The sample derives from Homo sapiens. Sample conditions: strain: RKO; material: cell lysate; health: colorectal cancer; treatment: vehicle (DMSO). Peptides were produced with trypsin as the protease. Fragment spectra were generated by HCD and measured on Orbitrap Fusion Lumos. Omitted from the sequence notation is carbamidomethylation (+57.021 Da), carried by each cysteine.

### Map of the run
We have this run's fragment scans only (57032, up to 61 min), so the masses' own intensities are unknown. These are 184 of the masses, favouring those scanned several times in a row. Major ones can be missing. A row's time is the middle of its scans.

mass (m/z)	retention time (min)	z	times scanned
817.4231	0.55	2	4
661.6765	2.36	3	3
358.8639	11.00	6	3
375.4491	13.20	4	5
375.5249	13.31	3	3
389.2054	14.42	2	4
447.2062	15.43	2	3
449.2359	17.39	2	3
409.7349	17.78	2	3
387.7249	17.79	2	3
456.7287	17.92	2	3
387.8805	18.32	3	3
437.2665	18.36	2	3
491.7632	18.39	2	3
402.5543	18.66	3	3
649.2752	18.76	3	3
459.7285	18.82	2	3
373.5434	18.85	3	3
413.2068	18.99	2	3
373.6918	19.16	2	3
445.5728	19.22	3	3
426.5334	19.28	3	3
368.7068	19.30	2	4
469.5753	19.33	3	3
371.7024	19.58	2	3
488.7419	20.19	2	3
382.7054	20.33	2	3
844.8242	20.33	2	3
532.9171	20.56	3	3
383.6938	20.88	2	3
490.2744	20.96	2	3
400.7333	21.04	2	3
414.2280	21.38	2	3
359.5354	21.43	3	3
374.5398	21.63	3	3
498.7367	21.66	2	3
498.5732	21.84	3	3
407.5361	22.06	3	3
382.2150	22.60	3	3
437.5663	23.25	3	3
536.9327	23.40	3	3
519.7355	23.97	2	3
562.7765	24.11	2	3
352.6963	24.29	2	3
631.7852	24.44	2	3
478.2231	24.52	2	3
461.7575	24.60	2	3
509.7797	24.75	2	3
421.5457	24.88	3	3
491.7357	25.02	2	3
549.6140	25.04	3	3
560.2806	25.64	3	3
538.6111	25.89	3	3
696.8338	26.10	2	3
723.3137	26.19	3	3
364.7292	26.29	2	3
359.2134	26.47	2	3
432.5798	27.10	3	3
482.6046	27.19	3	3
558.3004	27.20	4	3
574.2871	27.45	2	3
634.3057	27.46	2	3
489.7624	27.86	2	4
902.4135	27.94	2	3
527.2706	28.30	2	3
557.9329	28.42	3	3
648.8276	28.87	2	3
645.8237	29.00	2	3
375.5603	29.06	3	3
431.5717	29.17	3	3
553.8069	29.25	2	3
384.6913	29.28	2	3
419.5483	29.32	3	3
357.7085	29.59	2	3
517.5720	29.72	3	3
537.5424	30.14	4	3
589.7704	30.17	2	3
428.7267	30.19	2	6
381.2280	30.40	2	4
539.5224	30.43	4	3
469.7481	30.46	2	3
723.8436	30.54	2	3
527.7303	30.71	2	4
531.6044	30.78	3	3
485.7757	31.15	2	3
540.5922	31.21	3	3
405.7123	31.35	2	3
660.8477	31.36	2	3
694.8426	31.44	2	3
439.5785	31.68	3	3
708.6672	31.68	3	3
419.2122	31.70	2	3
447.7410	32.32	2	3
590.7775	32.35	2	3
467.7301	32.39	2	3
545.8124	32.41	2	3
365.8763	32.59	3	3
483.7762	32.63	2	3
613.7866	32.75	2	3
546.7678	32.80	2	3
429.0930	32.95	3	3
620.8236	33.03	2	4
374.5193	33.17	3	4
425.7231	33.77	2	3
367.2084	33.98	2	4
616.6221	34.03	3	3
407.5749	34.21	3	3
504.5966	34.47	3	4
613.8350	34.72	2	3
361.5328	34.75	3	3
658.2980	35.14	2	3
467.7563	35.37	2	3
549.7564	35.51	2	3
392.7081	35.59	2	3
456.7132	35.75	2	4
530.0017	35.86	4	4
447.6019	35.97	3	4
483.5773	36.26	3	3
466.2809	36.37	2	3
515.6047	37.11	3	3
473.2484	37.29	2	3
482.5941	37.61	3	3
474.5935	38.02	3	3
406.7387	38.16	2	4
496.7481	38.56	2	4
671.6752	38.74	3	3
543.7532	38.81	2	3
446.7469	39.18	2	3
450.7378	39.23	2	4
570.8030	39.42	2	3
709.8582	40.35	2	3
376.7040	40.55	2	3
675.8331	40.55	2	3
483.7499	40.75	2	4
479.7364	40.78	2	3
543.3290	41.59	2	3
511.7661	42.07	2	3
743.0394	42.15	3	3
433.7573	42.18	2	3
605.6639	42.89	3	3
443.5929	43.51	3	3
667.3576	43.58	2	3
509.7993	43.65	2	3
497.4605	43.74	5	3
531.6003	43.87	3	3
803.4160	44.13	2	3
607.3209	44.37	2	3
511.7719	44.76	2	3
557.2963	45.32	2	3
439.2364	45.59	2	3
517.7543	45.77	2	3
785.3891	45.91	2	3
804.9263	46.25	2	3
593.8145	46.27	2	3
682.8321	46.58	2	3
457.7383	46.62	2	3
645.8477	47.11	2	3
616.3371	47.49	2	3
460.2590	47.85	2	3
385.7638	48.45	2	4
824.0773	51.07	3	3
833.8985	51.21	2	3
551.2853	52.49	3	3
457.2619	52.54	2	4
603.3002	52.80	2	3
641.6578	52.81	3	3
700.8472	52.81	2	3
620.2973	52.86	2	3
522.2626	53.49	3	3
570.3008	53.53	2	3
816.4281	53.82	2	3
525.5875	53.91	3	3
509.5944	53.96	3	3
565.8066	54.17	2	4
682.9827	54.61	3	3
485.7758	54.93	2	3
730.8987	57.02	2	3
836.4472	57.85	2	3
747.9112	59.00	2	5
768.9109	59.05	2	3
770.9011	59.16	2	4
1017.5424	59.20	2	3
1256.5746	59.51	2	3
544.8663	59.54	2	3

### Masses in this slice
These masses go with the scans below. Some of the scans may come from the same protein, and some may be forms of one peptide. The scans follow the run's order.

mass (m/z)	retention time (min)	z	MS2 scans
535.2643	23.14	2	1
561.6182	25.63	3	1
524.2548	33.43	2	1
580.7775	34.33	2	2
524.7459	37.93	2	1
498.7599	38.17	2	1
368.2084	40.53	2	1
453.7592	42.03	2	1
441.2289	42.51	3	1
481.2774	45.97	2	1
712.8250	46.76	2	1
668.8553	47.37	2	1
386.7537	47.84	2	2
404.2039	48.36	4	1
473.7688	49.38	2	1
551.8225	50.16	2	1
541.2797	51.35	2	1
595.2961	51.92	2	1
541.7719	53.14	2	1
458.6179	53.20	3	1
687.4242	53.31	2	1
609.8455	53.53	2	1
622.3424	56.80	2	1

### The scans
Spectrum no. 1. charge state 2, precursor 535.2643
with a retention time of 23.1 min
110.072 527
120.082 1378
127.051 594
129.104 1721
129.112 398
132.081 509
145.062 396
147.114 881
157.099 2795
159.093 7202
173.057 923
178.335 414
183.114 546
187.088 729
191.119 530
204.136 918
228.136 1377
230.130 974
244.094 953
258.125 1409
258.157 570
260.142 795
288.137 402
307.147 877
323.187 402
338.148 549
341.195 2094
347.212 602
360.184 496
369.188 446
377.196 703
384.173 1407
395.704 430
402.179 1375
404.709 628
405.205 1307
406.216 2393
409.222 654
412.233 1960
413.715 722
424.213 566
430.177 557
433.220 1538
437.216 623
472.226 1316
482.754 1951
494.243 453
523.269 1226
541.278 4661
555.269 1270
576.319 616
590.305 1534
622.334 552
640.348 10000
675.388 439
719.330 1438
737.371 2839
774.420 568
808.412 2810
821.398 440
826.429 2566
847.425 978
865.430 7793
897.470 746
Labelled peaks:
147.114 → y(1) +K
204.136 → y(2) +G
341.195 → y(3) +H
412.233 → y(4) +A
541.278 → y(5) +E
640.348 → y(6) +V
826.429 → y(7) +W
413.715 → y(7) 2+
897.470 → y(8) +A
173.057 → b(2) +GD
244.094 → b(3) +A
430.177 → b(4) +W
129.104 → y(1)-H2O
323.187 → y(3)-H2O
523.269 → y(5)-H2O
622.334 → y(6)-H2O
808.412 → y(7)-H2O
404.709 → y(7)-H2O 2+
405.205 → y(7)-NH3 2+
145.062 → a(2)
402.179 → a(4)
230.130 → int. AW-CO
258.125 → int. AW
338.148 → int. EAH
437.216 → int. VEAH
472.226 → int. DAWV
110.072 → imm H
159.093 → imm W
Assignment: GDAWVEAHGK
ID confidence: confident, 99%
From: Stress-70 protein, mitochondrial (HSPA9, P38646)

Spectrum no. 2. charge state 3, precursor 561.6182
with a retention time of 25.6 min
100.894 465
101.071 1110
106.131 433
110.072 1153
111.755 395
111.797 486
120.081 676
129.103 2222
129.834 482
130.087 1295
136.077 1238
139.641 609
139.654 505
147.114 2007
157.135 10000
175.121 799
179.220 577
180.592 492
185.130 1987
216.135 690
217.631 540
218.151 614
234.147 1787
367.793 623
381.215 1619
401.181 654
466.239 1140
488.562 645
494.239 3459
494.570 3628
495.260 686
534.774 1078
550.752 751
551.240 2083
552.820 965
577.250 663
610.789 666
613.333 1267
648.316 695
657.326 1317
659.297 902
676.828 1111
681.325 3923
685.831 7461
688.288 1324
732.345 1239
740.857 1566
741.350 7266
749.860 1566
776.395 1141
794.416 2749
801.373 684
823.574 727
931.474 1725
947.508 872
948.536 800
Labelled peaks:
147.114 → y(1) +K
234.147 → y(2) +S
381.215 → y(3) +F
495.260 → y(4) +N
681.325 → y(6) +GQ[+0.9840]
794.416 → y(7) +L
931.474 → y(8) +H
466.239 → y(8) 2+
534.774 → y(9) 2+ +H
657.326 → y(12) 2+ +GTS
685.831 → y(13) 2+ +G
749.860 → y(14) 2+ +Q
185.130 → b(2) +AI
129.103 → y(1)-H2O
130.087 → y(1)-NH3
216.135 → y(2)-H2O
776.395 → y(7)-H2O
648.316 → y(12)-H2O 2+
676.828 → y(13)-H2O 2+
740.857 → y(14)-H2O 2+
741.350 → y(14)-NH3 2+
157.135 → a(2)
101.071 → imm Q
110.072 → imm H
120.081 → imm F
Assignment: AIQGGTSHHLGQ[+0.9840]NFSK
ID confidence: probable, 85%
Not ruled out: AIQGGTSHHLGQN[+0.9840]FSK - unlikely, 10%
From: Bifunctional glutamate/proline--tRNA ligase (EPRS1, P07814)

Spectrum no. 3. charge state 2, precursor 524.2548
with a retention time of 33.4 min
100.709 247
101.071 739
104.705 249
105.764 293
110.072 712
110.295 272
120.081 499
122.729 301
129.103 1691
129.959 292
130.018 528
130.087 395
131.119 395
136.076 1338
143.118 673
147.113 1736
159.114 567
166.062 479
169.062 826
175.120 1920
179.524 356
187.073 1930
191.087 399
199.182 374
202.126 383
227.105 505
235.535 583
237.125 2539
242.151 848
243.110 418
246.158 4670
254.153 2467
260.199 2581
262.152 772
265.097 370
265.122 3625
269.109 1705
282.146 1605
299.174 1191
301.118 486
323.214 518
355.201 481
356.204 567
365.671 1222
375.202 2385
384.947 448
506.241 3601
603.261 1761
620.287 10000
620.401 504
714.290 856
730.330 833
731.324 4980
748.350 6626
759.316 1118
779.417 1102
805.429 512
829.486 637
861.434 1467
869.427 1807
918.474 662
Labelled peaks:
175.120 → y(1) +R
246.158 → y(2) +A
375.202 → y(3) +E
506.241 → y(4) +M
620.287 → y(5) +N
748.350 → y(6) +Q
861.434 → y(7) +L
187.073 → b(2) +EG
603.261 → y(5)-NH3
730.330 → y(6)-H2O
731.324 → y(6)-NH3
365.671 → y(6)-H2O 2+
169.062 → b(2)-H2O
282.146 → b(3)-H2O
242.151 → int. LQ
243.110 → int. QN
299.174 → int. GLQ
101.071 → imm Q
Assignment: EGLQNMEAR
ID confidence: confident, 99%
From: Stress-induced-phosphoprotein 1 (STIP1, P31948)

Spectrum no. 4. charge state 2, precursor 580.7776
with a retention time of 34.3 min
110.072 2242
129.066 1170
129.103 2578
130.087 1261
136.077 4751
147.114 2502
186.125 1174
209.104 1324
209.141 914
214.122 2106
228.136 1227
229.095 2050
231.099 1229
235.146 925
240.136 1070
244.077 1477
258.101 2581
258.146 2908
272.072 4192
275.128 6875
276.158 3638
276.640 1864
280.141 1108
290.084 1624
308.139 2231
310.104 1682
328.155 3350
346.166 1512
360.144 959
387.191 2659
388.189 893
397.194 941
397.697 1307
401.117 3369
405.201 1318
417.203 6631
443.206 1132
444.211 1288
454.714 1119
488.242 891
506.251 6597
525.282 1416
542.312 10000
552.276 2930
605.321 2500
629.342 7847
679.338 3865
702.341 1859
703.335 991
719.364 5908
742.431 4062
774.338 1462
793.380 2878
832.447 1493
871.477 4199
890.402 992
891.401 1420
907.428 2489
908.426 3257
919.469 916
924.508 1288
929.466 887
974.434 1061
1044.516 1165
Labelled peaks:
542.312 → y(5)
629.342 → y(6) +S
742.431 → y(7) +L
871.477 → y(8) +E
290.084 → b(2) +EC
525.282 → y(5)-NH3
272.072 → b(2)-H2O
401.117 → b(3)-H2O
Assignment: ECELSPGVNR
ID confidence: probable, 90%
From: Serrate RNA effector molecule homolog (SRRT, Q9BXP5)

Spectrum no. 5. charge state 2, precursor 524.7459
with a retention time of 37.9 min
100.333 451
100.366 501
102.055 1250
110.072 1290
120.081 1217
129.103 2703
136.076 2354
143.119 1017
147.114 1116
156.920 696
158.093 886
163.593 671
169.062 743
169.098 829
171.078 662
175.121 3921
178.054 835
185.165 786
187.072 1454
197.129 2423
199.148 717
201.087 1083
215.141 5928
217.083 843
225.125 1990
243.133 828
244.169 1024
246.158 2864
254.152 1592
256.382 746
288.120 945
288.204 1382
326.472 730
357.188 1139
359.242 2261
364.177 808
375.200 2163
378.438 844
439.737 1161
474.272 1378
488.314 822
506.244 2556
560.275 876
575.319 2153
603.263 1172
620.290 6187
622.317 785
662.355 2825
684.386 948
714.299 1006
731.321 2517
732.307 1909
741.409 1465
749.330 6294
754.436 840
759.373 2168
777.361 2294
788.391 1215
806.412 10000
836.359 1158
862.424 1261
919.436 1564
Relative to scan 3, the neutral mass is about 0.98 Da heavier. Recurring here: that scan's b(2), y(1), y(2), y(3), y(4) and y(5). Shifted by that mass: scan 3's y(6) to 749.330, y(7) to 862.424.
Labelled peaks:
175.121 → y(1) +R
246.158 → y(2) +A
375.200 → y(3) +E
506.244 → y(4) +M
620.290 → y(5) +N
749.330 → y(6) +Q[+0.9840]
862.424 → y(7) +L
919.436 → y(8) +G
187.072 → b(2) +EG
158.093 → y(1)-NH3
357.188 → y(3)-H2O
603.263 → y(5)-NH3
731.321 → y(6)-H2O
732.307 → y(6)-NH3
169.062 → b(2)-H2O
102.055 → a(1)
Assignment: EGLQ[+0.9840]NMEAR
ID confidence: confident, 99%
From: Stress-induced-phosphoprotein 1 (STIP1, P31948)

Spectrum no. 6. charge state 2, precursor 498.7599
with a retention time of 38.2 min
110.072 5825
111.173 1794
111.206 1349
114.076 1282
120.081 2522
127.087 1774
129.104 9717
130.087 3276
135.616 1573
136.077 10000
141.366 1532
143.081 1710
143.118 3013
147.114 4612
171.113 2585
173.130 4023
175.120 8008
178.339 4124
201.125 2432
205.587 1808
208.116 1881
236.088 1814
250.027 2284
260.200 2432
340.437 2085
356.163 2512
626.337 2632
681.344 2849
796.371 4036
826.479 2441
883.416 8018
Labelled peaks: none
Assignment: not identified

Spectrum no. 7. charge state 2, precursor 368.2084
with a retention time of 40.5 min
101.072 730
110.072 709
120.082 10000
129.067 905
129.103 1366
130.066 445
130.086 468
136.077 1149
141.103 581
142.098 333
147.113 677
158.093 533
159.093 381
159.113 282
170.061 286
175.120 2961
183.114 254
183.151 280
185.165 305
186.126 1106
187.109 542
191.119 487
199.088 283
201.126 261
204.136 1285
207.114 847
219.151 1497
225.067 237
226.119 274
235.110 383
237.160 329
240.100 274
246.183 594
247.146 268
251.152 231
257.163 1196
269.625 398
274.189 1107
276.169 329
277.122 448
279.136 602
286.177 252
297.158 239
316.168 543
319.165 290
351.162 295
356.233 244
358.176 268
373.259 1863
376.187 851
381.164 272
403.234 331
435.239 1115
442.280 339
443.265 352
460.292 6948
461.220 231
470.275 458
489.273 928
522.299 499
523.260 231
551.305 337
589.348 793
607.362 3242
Labelled peaks:
147.113 → y(1) +K
204.136 → y(2) +G
319.165 → y(3) +N[+0.9840]
376.187 → y(4) +G
489.273 → y(5) +I
247.146 → b(2) +FV
129.103 → y(1)-H2O
130.086 → y(1)-NH3
186.126 → y(2)-H2O
187.109 → y(2)-NH3
358.176 → y(4)-H2O
219.151 → a(2)
120.082 → imm F
Assignment: FVIGN[+0.9840]GK
ID confidence: probable, 85%
From: Sterol-4-alpha-carboxylate 3-dehydrogenase, decarboxylating (NSDHL, Q15738)

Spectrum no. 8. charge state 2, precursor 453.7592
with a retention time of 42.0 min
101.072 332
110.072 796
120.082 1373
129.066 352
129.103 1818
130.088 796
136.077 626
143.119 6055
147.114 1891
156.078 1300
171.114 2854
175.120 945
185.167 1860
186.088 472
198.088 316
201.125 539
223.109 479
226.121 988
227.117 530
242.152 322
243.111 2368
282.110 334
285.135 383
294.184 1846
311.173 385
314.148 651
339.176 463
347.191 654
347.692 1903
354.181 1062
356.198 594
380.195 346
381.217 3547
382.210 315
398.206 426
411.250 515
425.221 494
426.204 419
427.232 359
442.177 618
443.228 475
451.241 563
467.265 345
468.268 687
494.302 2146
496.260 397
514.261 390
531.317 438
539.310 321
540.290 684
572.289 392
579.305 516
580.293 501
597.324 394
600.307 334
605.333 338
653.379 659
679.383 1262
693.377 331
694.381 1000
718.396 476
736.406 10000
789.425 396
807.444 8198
Labelled peaks:
147.114 → y(1) +K
294.184 → y(2) +F
381.217 → y(3) +S
494.302 → y(4) +L
679.383 → y(6) +GQ
736.406 → y(7) +G
807.444 → y(8) +A
171.114 → b(2) +VA
129.103 → y(1)-H2O
130.088 → y(1)-NH3
605.333 → y(5)-NH3
718.396 → y(7)-H2O
789.425 → y(8)-H2O
143.119 → a(2)
129.066 → int. AG
186.088 → int. GQ
201.125 → int. LS
242.152 → int. QL
243.111 → int. GGQ
314.148 → int. AGGQ
356.198 → int. GGQL
101.072 → imm Q
120.082 → imm F
Assignment: VAGGQLSFK
ID confidence: confident, 99%
From: Ran GTPase-activating protein 1 (RANGAP1, P46060)

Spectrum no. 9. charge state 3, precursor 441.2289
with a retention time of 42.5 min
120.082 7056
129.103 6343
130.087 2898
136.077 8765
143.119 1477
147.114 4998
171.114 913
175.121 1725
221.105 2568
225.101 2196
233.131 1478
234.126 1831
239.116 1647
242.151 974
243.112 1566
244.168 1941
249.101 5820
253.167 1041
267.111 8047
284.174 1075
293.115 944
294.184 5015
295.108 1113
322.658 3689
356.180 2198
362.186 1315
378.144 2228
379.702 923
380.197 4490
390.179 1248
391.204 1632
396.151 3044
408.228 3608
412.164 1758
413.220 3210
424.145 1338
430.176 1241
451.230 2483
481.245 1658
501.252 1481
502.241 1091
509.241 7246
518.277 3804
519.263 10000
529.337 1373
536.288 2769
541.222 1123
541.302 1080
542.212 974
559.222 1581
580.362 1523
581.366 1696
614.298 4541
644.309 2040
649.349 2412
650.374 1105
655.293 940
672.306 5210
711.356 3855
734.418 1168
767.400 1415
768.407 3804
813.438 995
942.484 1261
Labelled peaks: none
Assignment: no reliable match

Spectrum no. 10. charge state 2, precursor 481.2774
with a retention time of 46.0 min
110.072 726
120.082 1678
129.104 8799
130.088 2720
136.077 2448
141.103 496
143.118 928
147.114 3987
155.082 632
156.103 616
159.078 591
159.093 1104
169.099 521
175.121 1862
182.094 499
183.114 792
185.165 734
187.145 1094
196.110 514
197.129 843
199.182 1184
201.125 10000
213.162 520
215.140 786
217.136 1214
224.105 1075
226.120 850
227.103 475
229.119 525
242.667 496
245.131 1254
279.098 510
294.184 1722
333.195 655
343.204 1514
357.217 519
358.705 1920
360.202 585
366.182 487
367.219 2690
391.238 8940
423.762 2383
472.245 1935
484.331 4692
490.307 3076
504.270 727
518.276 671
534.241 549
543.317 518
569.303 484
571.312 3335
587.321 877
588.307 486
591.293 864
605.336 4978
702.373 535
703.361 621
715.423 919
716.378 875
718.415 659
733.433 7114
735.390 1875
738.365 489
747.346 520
Labelled peaks:
147.114 → y(1) +K
294.184 → y(2) +F
391.238 → y(3) +P
490.307 → y(4) +V
605.336 → y(5) +N[+0.9840]
733.433 → y(6) +K
367.219 → y(6) 2+
423.762 → y(7) 2+ +I
229.119 → b(2) +DI
357.217 → b(3) +K
472.245 → b(4) +N[+0.9840]
571.312 → b(5) +V
129.104 → y(1)-H2O
130.088 → y(1)-NH3
588.307 → y(5)-NH3
358.705 → y(6)-NH3 2+
201.125 → a(2)
543.317 → a(5)
197.129 → int. VP
217.136 → int. PF-CO
245.131 → int. PF
120.082 → imm F
Assignment: DIKN[+0.9840]VPFK
ID confidence: confident, 99%
From: Stress-70 protein, mitochondrial (HSPA9, P38646)

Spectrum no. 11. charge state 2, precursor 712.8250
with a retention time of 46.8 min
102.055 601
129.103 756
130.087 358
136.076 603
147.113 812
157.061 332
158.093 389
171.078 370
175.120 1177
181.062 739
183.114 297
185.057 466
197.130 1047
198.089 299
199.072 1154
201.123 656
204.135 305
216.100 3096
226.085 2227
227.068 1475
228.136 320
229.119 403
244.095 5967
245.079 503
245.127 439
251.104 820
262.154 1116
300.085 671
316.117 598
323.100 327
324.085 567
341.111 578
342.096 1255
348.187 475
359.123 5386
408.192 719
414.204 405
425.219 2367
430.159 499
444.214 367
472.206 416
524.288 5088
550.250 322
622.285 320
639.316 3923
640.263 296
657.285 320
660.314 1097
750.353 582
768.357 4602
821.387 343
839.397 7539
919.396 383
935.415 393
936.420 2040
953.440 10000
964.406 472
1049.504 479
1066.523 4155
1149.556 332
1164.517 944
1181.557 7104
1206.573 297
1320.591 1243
Labelled peaks:
175.120 → y(1) +R
262.154 → y(2) +S
425.219 → y(3) +Y
524.288 → y(4) +V
639.316 → y(5) +D
768.357 → y(6) +E
839.397 → y(7) +A
953.440 → y(8) +N
1066.523 → y(9) +L
1181.557 → y(10) +D
244.095 → b(2) +NE
359.123 → b(3) +D
472.206 → b(4) +L
657.285 → b(6) +NA
158.093 → y(1)-NH3
245.127 → y(2)-NH3
408.192 → y(3)-NH3
622.285 → y(5)-NH3
750.353 → y(6)-H2O
821.387 → y(7)-H2O
936.420 → y(8)-NH3
1049.504 → y(9)-NH3
1164.517 → y(10)-NH3
226.085 → b(2)-H2O
227.068 → b(2)-NH3
341.111 → b(3)-H2O
342.096 → b(3)-NH3
640.263 → b(6)-NH3
216.100 → a(2)
444.214 → a(4)
201.123 → int. DL-CO
228.136 → int. LN
229.119 → int. DL
245.079 → int. ED
251.104 → int. YS
316.117 → int. AED
414.204 → int. DLNA
430.159 → int. NAED
102.055 → imm E
136.076 → imm Y
Assignment: NEDLNAEDVYSR
ID confidence: confident, 99%
From: Lanosterol 14-alpha demethylase (CYP51A1, Q16850)

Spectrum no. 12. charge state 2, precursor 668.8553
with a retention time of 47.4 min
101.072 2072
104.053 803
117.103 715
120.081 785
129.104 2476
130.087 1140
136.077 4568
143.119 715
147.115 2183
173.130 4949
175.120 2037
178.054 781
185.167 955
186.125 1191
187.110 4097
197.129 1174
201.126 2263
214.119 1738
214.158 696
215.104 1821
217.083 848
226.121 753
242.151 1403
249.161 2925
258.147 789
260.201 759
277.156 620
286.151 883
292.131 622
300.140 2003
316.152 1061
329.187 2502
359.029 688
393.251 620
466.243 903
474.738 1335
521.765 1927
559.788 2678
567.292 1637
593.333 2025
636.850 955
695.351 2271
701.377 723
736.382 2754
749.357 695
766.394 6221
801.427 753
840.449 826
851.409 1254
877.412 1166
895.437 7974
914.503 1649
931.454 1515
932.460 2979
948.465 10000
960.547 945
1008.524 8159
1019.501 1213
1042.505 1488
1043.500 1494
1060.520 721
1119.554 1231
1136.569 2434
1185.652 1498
Labelled peaks:
175.120 → y(1) +R
466.243 → y(3) +YQ
567.292 → y(4) +T
695.351 → y(5) +Q
766.394 → y(6) +A
895.437 → y(7) +E
1008.524 → y(8) +L
1136.569 → y(9) +Q
201.126 → b(2) +SL
329.187 → b(3) +Q
286.151 → y(2)-NH3
749.357 → y(6)-NH3
877.412 → y(7)-H2O
1119.554 → y(9)-NH3
559.788 → y(9)-H2O 2+
173.130 → a(2)
214.158 → int. LQ-CO
242.151 → int. LQ
292.131 → int. YQ
101.072 → imm Q
136.077 → imm Y
Assignment: SLQLEAQTYQR
ID confidence: confident, 99%
From: E3 ubiquitin-protein ligase ARIH2 (ARIH2, O95376)

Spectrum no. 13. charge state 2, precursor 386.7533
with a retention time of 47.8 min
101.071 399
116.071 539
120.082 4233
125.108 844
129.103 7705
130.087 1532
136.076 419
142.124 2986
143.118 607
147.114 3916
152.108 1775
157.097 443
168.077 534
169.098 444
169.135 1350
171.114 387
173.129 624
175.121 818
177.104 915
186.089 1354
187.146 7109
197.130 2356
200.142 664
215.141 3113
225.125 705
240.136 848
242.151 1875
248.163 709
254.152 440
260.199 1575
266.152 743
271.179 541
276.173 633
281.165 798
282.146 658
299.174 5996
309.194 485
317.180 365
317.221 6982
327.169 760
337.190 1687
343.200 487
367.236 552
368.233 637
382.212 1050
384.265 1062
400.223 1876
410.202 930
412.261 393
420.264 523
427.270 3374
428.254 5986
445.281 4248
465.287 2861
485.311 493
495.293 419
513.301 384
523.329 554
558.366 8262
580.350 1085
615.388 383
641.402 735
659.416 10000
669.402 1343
Labelled peaks:
147.114 → y(1) +K
260.199 → y(2) +L
317.221 → y(3) +G
445.281 → y(4) +Q
558.366 → y(5) +I
659.416 → y(6) +T
215.141 → b(2) +LT
129.103 → y(1)-H2O
130.087 → y(1)-NH3
427.270 → y(4)-H2O
428.254 → y(4)-NH3
641.402 → y(6)-H2O
197.130 → b(2)-H2O
495.293 → b(5)-H2O
187.146 → a(2)
143.118 → int. GL-CO
171.114 → int. GL
186.089 → int. QG
242.151 → int. IQ
299.174 → int. IQG
343.200 → int. TIQ
400.223 → int. TIQG
412.261 → int. IQGL
101.071 → imm Q
Assignment: LTIQGLK
ID confidence: probable, 95%
From: Aconitate hydratase, mitochondrial (ACO2, Q99798) (or a close relative)

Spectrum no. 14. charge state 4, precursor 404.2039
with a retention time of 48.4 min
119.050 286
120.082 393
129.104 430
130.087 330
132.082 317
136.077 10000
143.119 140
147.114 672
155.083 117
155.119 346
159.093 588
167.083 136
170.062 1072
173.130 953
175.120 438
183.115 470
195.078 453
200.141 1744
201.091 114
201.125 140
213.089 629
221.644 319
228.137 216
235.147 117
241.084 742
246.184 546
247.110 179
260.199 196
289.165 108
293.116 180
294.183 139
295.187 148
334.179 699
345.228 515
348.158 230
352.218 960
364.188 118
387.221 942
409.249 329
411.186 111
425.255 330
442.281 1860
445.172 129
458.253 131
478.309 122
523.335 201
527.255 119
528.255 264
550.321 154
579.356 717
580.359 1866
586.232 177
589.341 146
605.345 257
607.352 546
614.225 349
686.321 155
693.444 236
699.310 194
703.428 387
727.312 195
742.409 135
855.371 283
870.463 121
Labelled peaks:
175.120 → y(1) +R
345.228 → y(3) +GI
442.281 → y(4) +P
221.644 → y(4) 2+
605.345 → y(5) +Y
742.409 → y(6) +H
870.463 → y(7) +Q
425.255 → y(4)-NH3
855.371 → b(6)-NH3
155.083 → int. PG
411.186 → int. CHI
445.172 → int. FCH
120.082 → imm F
136.077 → imm Y
159.093 → imm W
Assignment: WFCHIQHYPGIR
ID confidence: confident, 99%
From: Eukaryotic translation elongation factor 1 epsilon-1 (EEF1E1, O43324)

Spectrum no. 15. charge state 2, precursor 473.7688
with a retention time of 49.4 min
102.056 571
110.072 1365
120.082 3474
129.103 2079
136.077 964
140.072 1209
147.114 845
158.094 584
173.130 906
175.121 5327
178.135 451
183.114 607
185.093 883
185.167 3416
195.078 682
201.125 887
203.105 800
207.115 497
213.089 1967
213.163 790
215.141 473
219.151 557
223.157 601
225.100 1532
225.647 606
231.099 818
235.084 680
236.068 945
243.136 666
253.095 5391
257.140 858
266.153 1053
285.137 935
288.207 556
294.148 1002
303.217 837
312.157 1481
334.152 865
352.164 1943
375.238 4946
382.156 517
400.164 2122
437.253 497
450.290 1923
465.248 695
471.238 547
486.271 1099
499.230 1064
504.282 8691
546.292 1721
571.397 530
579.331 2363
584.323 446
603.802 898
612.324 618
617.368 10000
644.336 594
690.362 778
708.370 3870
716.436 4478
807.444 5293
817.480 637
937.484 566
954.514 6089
Labelled peaks:
175.121 → y(1) +R
288.207 → y(2) +L
375.238 → y(3) +S
817.480 → y(7)
471.238 → b(4)
158.094 → y(1)-NH3
102.056 → a(1)
201.125 → a(2)
465.248 → prec-NH3 2+
Assignment: EVEITSLR
ID confidence: probable, 90%
From: GRIP and coiled-coil domain-containing protein 1 (GCC1, Q96CN9)

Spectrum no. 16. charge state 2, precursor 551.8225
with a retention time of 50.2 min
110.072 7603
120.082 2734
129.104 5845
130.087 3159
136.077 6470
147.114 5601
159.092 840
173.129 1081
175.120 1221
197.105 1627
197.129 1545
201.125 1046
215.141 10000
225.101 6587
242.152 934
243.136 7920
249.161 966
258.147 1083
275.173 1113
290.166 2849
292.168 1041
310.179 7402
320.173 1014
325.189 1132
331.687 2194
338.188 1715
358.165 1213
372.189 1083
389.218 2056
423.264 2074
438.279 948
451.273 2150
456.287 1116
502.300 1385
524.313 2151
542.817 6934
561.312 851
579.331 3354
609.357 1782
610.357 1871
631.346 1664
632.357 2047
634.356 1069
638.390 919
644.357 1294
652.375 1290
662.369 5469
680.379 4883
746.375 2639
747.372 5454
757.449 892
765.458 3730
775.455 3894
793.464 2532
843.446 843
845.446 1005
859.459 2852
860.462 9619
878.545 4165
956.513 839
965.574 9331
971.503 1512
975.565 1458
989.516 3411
Labelled peaks:
147.114 → y(1) +K
310.179 → y(2) +Y
423.264 → y(3) +L
524.313 → y(4) +T
652.375 → y(5) +Q
765.458 → y(6) +L
878.545 → y(7) +L
965.574 → y(8) +S
225.101 → b(2) +HS
338.188 → b(3) +L
451.273 → b(4) +L
579.331 → b(5) +Q
290.166 → b(5) 2+
680.379 → b(6) +T
793.464 → b(7) +L
129.104 → y(1)-H2O
130.087 → y(1)-NH3
292.168 → y(2)-H2O
634.356 → y(5)-H2O
320.173 → b(3)-H2O
662.369 → b(6)-H2O
331.687 → b(6)-H2O 2+
775.455 → b(7)-H2O
197.105 → a(2)
542.817 → prec-H2O 2+
173.129 → int. SL-CO
197.129 → int. TL-H2O
201.125 → int. SL
215.141 → int. TL
242.152 → int. LQ
456.287 → int. LLQT
110.072 → imm H
136.077 → imm Y
Assignment: HSLLQTLYK
ID confidence: confident, 99%
From: Ran GTPase-activating protein 1 (RANGAP1, P46060)
Further peaks fit a co-eluting peptide: LEIDELNQK (2+), giving b(2) 243.136, y(2) 275.173, y(3) 389.218, y(4) 502.300, y(5) 631.346, y(6) 746.375, y(7) 859.459

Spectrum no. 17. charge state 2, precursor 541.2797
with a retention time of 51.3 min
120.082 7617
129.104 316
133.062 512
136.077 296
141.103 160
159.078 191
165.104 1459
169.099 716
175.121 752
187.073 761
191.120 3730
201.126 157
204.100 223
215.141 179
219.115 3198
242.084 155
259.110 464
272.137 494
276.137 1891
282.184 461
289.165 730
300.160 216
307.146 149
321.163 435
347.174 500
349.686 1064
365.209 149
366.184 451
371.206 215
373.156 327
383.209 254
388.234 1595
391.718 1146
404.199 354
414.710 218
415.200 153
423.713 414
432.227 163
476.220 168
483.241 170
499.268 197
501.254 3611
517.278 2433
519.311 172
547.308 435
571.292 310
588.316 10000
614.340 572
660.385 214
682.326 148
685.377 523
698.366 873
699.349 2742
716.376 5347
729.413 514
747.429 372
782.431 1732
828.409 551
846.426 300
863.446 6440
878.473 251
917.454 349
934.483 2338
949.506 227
Labelled peaks:
175.121 → y(1) +R
289.165 → y(2) +N
388.234 → y(3) +V
517.278 → y(4) +E
588.316 → y(5) +A
716.376 → y(6) +Q
863.446 → y(7) +F
432.227 → y(7) 2+
934.483 → y(8) +A
219.115 → b(2) +FA
366.184 → b(3) +F
272.137 → y(2)-NH3
371.206 → y(3)-NH3
499.268 → y(4)-H2O
571.292 → y(5)-NH3
698.366 → y(6)-H2O
699.349 → y(6)-NH3
349.686 → y(6)-H2O 2+
846.426 → y(7)-NH3
423.713 → y(7)-NH3 2+
917.454 → y(8)-NH3
191.120 → a(2)
276.137 → int. FQ
300.160 → int. AEV
347.174 → int. AFQ
476.220 → int. FQAE
120.082 → imm F
Assignment: FAFQAEVNR
ID confidence: confident, 99%
From: Endoplasmin (HSP90B1, P14625)

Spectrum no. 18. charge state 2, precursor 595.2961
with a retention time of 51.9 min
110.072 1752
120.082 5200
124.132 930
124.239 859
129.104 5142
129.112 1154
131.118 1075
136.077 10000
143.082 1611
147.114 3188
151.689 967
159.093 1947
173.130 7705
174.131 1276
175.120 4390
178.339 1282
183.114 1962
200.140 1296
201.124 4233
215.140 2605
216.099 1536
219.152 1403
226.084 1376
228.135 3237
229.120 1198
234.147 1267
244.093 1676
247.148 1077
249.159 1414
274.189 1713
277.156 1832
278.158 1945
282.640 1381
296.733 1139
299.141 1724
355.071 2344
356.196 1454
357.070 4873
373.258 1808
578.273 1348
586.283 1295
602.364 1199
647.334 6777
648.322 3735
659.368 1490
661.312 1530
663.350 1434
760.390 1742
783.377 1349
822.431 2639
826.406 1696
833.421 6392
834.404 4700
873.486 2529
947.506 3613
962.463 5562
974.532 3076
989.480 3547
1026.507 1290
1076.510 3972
Labelled peaks:
175.120 → y(1) +R
274.189 → y(2) +V
373.258 → y(3) +V
648.322 → y(5) +CN[+0.9840]
834.404 → y(6) +W
962.463 → y(7) +Q
1076.510 → y(8) +N
228.135 → b(2) +LN
356.196 → b(3) +Q
200.140 → a(2)
586.283 → prec-H2O 2+
159.093 → imm W
Assignment: LNQWCN[+0.9840]VVR
ID confidence: probable, 90%
Not ruled out: LNQ[+0.9840]WCNVVR - unlikely, 5%
From: Bifunctional glutamate/proline--tRNA ligase (EPRS1, P07814)

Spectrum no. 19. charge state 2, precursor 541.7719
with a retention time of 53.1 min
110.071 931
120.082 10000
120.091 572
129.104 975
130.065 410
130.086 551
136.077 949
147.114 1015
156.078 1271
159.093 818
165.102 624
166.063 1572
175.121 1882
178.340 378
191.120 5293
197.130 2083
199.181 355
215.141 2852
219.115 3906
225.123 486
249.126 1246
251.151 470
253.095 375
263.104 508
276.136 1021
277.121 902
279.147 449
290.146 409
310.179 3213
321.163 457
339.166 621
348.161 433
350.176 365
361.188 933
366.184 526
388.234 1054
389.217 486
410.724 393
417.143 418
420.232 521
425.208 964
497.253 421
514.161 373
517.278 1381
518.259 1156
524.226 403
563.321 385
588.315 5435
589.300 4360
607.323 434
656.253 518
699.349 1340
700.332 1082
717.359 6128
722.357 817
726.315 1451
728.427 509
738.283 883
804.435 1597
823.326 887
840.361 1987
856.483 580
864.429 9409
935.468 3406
Against scan 17, this peptide measures about 0.98 Da heavier. The peaks in common include scan 17's b(2), b(3) and y(1). Shifted by that mass: scan 17's y(2) to 290.146, y(3) to 389.217, y(4) to 518.259, y(5) to 589.300, y(6) to 717.359.
Labelled peaks:
175.121 → y(1) +R
290.146 → y(2) +N[+0.9840]
389.217 → y(3) +V
518.259 → y(4) +E
589.300 → y(5) +A
717.359 → y(6) +Q
864.429 → y(7) +F
935.468 → y(8) +A
219.115 → b(2) +FA
366.184 → b(3) +F
699.349 → y(6)-H2O
700.332 → y(6)-NH3
350.176 → y(6)-H2O 2+
191.120 → a(2)
276.136 → int. FQ
120.082 → imm F
Assignment: FAFQAEVN[+0.9840]R
ID confidence: likely, 80%
Not ruled out: FAFQ[+0.9840]AEVNR - unlikely, 15%
From: Endoplasmin (HSP90B1, P14625)

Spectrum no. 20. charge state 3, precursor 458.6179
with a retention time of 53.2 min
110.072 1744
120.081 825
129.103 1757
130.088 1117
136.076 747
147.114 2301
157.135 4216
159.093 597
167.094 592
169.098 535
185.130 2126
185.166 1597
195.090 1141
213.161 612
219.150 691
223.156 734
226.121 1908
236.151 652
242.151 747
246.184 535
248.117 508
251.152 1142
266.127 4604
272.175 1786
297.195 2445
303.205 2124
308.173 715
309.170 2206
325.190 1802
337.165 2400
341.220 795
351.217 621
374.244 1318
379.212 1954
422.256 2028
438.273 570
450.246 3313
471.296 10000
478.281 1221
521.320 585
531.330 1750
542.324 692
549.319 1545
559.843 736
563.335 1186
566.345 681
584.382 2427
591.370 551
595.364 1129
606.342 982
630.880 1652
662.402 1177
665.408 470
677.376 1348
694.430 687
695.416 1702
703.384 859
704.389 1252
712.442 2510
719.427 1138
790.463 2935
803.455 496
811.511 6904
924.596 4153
Labelled peaks:
147.114 → y(1) +K
246.184 → y(2) +V
303.205 → y(3) +G
374.244 → y(4) +A
471.296 → y(5) +P
236.151 → y(5) 2+
584.382 → y(6) +L
712.442 → y(7) +Q
811.511 → y(8) +V
924.596 → y(9) +L
531.330 → y(10) 2+ +H
559.843 → y(11) 2+ +G
595.364 → y(12) 2+ +A
630.880 → y(13) 2+ +A
185.130 → b(2) +LA
450.246 → b(5) +AGH
563.335 → b(6) +L
662.402 → b(7) +V
790.463 → b(8) +Q
129.103 → y(1)-H2O
130.088 → y(1)-NH3
695.416 → y(7)-NH3
157.135 → a(2)
422.256 → a(5)
167.094 → int. GH-CO
169.098 → int. PA
185.166 → int. LV-CO
195.090 → int. GH
213.161 → int. LV
223.156 → int. HL-CO
226.121 → int. PAG
242.151 → int. QL
251.152 → int. HL
266.127 → int. AGH
308.173 → int. GHL
325.190 → int. PAGV
337.165 → int. AAGH
341.220 → int. LVQ
379.212 → int. AGHL
438.273 → int. VQLP
478.281 → int. HLVQ
110.072 → imm H
Assignment: LAAGHLVQLPAGVK
ID confidence: confident, 99%
From: Lanosterol 14-alpha demethylase (CYP51A1, Q16850)

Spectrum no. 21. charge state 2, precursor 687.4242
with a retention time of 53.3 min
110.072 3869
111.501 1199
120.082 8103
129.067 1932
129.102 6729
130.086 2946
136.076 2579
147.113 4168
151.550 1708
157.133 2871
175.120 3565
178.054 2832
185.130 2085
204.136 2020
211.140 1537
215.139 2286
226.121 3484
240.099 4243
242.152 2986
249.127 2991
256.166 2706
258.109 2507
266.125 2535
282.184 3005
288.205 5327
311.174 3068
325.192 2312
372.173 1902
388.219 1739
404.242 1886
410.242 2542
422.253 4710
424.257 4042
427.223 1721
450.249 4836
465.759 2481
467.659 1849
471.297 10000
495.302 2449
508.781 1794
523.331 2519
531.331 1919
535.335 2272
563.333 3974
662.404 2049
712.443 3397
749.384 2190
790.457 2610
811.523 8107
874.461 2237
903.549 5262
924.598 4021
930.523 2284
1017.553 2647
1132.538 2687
Same neutral mass as scan 20, at another charge and at about the same time. Recurring here: that scan's b(6), b(7), b(8), y(1), y(5), y(7), y(9) and y(10) 2+.
Labelled peaks:
147.113 → y(1) +K
471.297 → y(5)
712.443 → y(7) +QL
924.598 → y(9) +LV
531.331 → y(10) 2+ +H
185.130 → b(2) +LA
256.166 → b(3) +A
450.249 → b(5) +GH
563.333 → b(6) +L
662.404 → b(7) +V
790.457 → b(8) +Q
903.549 → b(9) +L
129.102 → y(1)-H2O
130.086 → y(1)-NH3
157.133 → a(2)
422.253 → a(5)
226.121 → int. PAG
266.125 → int. AGH
282.184 → int. LPA
325.192 → int. PAGV
410.242 → int. QLPA
110.072 → imm H
Assignment: LAAGHLVQLPAGVK
ID confidence: confident, 99%
From: Lanosterol 14-alpha demethylase (CYP51A1, Q16850)

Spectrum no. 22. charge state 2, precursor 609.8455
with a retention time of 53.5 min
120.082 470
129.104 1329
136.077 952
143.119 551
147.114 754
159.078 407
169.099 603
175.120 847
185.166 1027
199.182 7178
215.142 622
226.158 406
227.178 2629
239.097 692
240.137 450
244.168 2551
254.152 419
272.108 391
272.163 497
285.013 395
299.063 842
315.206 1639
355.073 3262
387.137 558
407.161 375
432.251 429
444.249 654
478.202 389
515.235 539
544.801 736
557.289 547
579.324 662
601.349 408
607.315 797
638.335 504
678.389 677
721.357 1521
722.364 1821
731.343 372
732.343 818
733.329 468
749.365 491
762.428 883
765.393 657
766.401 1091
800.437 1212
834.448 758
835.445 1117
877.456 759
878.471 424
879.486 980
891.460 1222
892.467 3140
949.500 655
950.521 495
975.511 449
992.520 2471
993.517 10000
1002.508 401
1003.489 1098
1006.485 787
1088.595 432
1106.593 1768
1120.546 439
Labelled peaks:
147.114 → y(1) +K
244.168 → y(2) +P
315.206 → y(3) +A
444.249 → y(4) +E
607.315 → y(5) +Y
721.357 → y(6) +N
834.448 → y(7) +L
891.460 → y(8) +G
992.520 → y(9) +T
227.178 → b(2) +IL
975.511 → b(9)
129.104 → y(1)-H2O
226.158 → y(2)-H2O
199.182 → a(2)
254.152 → int. LTG-H2O
272.163 → int. LTG
407.161 → int. NYE
136.077 → imm Y
Assignment: ILTGLNYEAPK
ID confidence: confident, 99%
From: Sterol-4-alpha-carboxylate 3-dehydrogenase, decarboxylating (NSDHL, Q15738)

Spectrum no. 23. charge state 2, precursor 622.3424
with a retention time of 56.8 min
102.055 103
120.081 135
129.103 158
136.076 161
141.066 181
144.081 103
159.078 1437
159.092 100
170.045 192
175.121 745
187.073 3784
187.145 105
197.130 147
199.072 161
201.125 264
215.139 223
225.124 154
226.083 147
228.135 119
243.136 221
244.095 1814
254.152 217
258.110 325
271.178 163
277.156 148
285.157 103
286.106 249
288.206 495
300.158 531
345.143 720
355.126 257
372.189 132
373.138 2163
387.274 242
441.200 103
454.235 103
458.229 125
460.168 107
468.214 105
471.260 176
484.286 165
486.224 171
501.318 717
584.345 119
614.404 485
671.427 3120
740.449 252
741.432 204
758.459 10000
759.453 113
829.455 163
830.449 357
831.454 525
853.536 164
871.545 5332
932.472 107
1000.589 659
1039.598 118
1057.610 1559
Labelled peaks:
175.121 → y(1) +R
288.206 → y(2) +L
387.274 → y(3) +V
501.318 → y(4) +N
614.404 → y(5) +L
671.427 → y(6) +G
758.459 → y(7) +S
871.545 → y(8) +I
1000.589 → y(9) +Q[+0.9840]
1057.610 → y(10) +G
187.073 → b(2) +DA
244.095 → b(3) +G
373.138 → b(4) +Q[+0.9840]
486.224 → b(5) +I
271.178 → y(2)-NH3
740.449 → y(7)-H2O
741.432 → y(7)-NH3
853.536 → y(8)-H2O
1039.598 → y(10)-H2O
226.083 → b(3)-H2O
355.126 → b(4)-H2O
468.214 → b(5)-H2O
159.078 → a(2)
345.143 → a(4)
458.229 → a(5)
201.125 → int. IS
215.139 → int. Q[+0.9840]I-CO
228.135 → int. LN
243.136 → int. Q[+0.9840]I
258.110 → int. AGQ[+0.9840]
285.157 → int. GLN
300.158 → int. GQ[+0.9840]I
372.189 → int. SGLN
Assignment: DAGQ[+0.9840]ISGLNVLR
ID confidence: confident, 99%
From: Stress-70 protein, mitochondrial (HSPA9, P38646)

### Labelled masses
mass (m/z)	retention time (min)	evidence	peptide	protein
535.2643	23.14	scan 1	GDAWVEAHGK	HSPA9
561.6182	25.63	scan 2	AIQGGTSHHLGQ[+0.9840]NFSK (site uncertain)	EPRS1
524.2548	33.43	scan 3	EGLQNMEAR	STIP1
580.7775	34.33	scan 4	ECELSPGVNR	SRRT
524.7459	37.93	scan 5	EGLQ[+0.9840]NMEAR	STIP1
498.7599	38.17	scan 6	no label	-
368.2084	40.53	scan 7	FVIGN[+0.9840]GK	NSDHL
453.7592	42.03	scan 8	VAGGQLSFK	RANGAP1
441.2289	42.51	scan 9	no label	-
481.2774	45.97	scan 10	DIKN[+0.9840]VPFK	HSPA9
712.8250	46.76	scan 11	NEDLNAEDVYSR	CYP51A1
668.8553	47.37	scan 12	SLQLEAQTYQR	ARIH2
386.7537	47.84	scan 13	LTIQGLK	ACO2 (or a close relative)
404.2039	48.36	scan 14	WFCHIQHYPGIR	EEF1E1
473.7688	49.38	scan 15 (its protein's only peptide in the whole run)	EVEITSLR	GCC1 (rests on one peptide)
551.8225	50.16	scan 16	HSLLQTLYK	RANGAP1
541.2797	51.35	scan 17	FAFQAEVNR	HSP90B1
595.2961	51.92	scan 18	LNQWCN[+0.9840]VVR (site uncertain)	EPRS1
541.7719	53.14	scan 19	FAFQAEVN[+0.9840]R (site uncertain)	HSP90B1
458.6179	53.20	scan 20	LAAGHLVQLPAGVK	CYP51A1
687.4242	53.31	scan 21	LAAGHLVQLPAGVK	CYP51A1
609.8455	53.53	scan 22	ILTGLNYEAPK	NSDHL
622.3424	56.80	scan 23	DAGQ[+0.9840]ISGLNVLR	HSPA9

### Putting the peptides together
- Scans 1, 10 and 23: 3 peptides of Stress-70 protein, mitochondrial (HSPA9, P38646). These scans cover residues 136-143, 150-159 and 207-218 of its 679 residues.
- Scans 2 and 18: 2 peptides of Bifunctional glutamate/proline--tRNA ligase (EPRS1, P07814). These scans cover residues 1144-1152 and 1235-1250 of its 1512 residues.
- Scans 7 and 22: 2 peptides of Sterol-4-alpha-carboxylate 3-dehydrogenase, decarboxylating (NSDHL, Q15738). These scans cover residues 226-232 and 282-292 of its 373 residues.
- Scans 8 and 16: 2 peptides of Ran GTPase-activating protein 1 (RANGAP1, P46060). These scans cover residues 18-26 and 578-586 of its 587 residues.
- Scans 11, 20 and 21: 2 peptides of Lanosterol 14-alpha demethylase (CYP51A1, Q16850). These scans cover residues 52-65 and 128-139 of its 509 residues.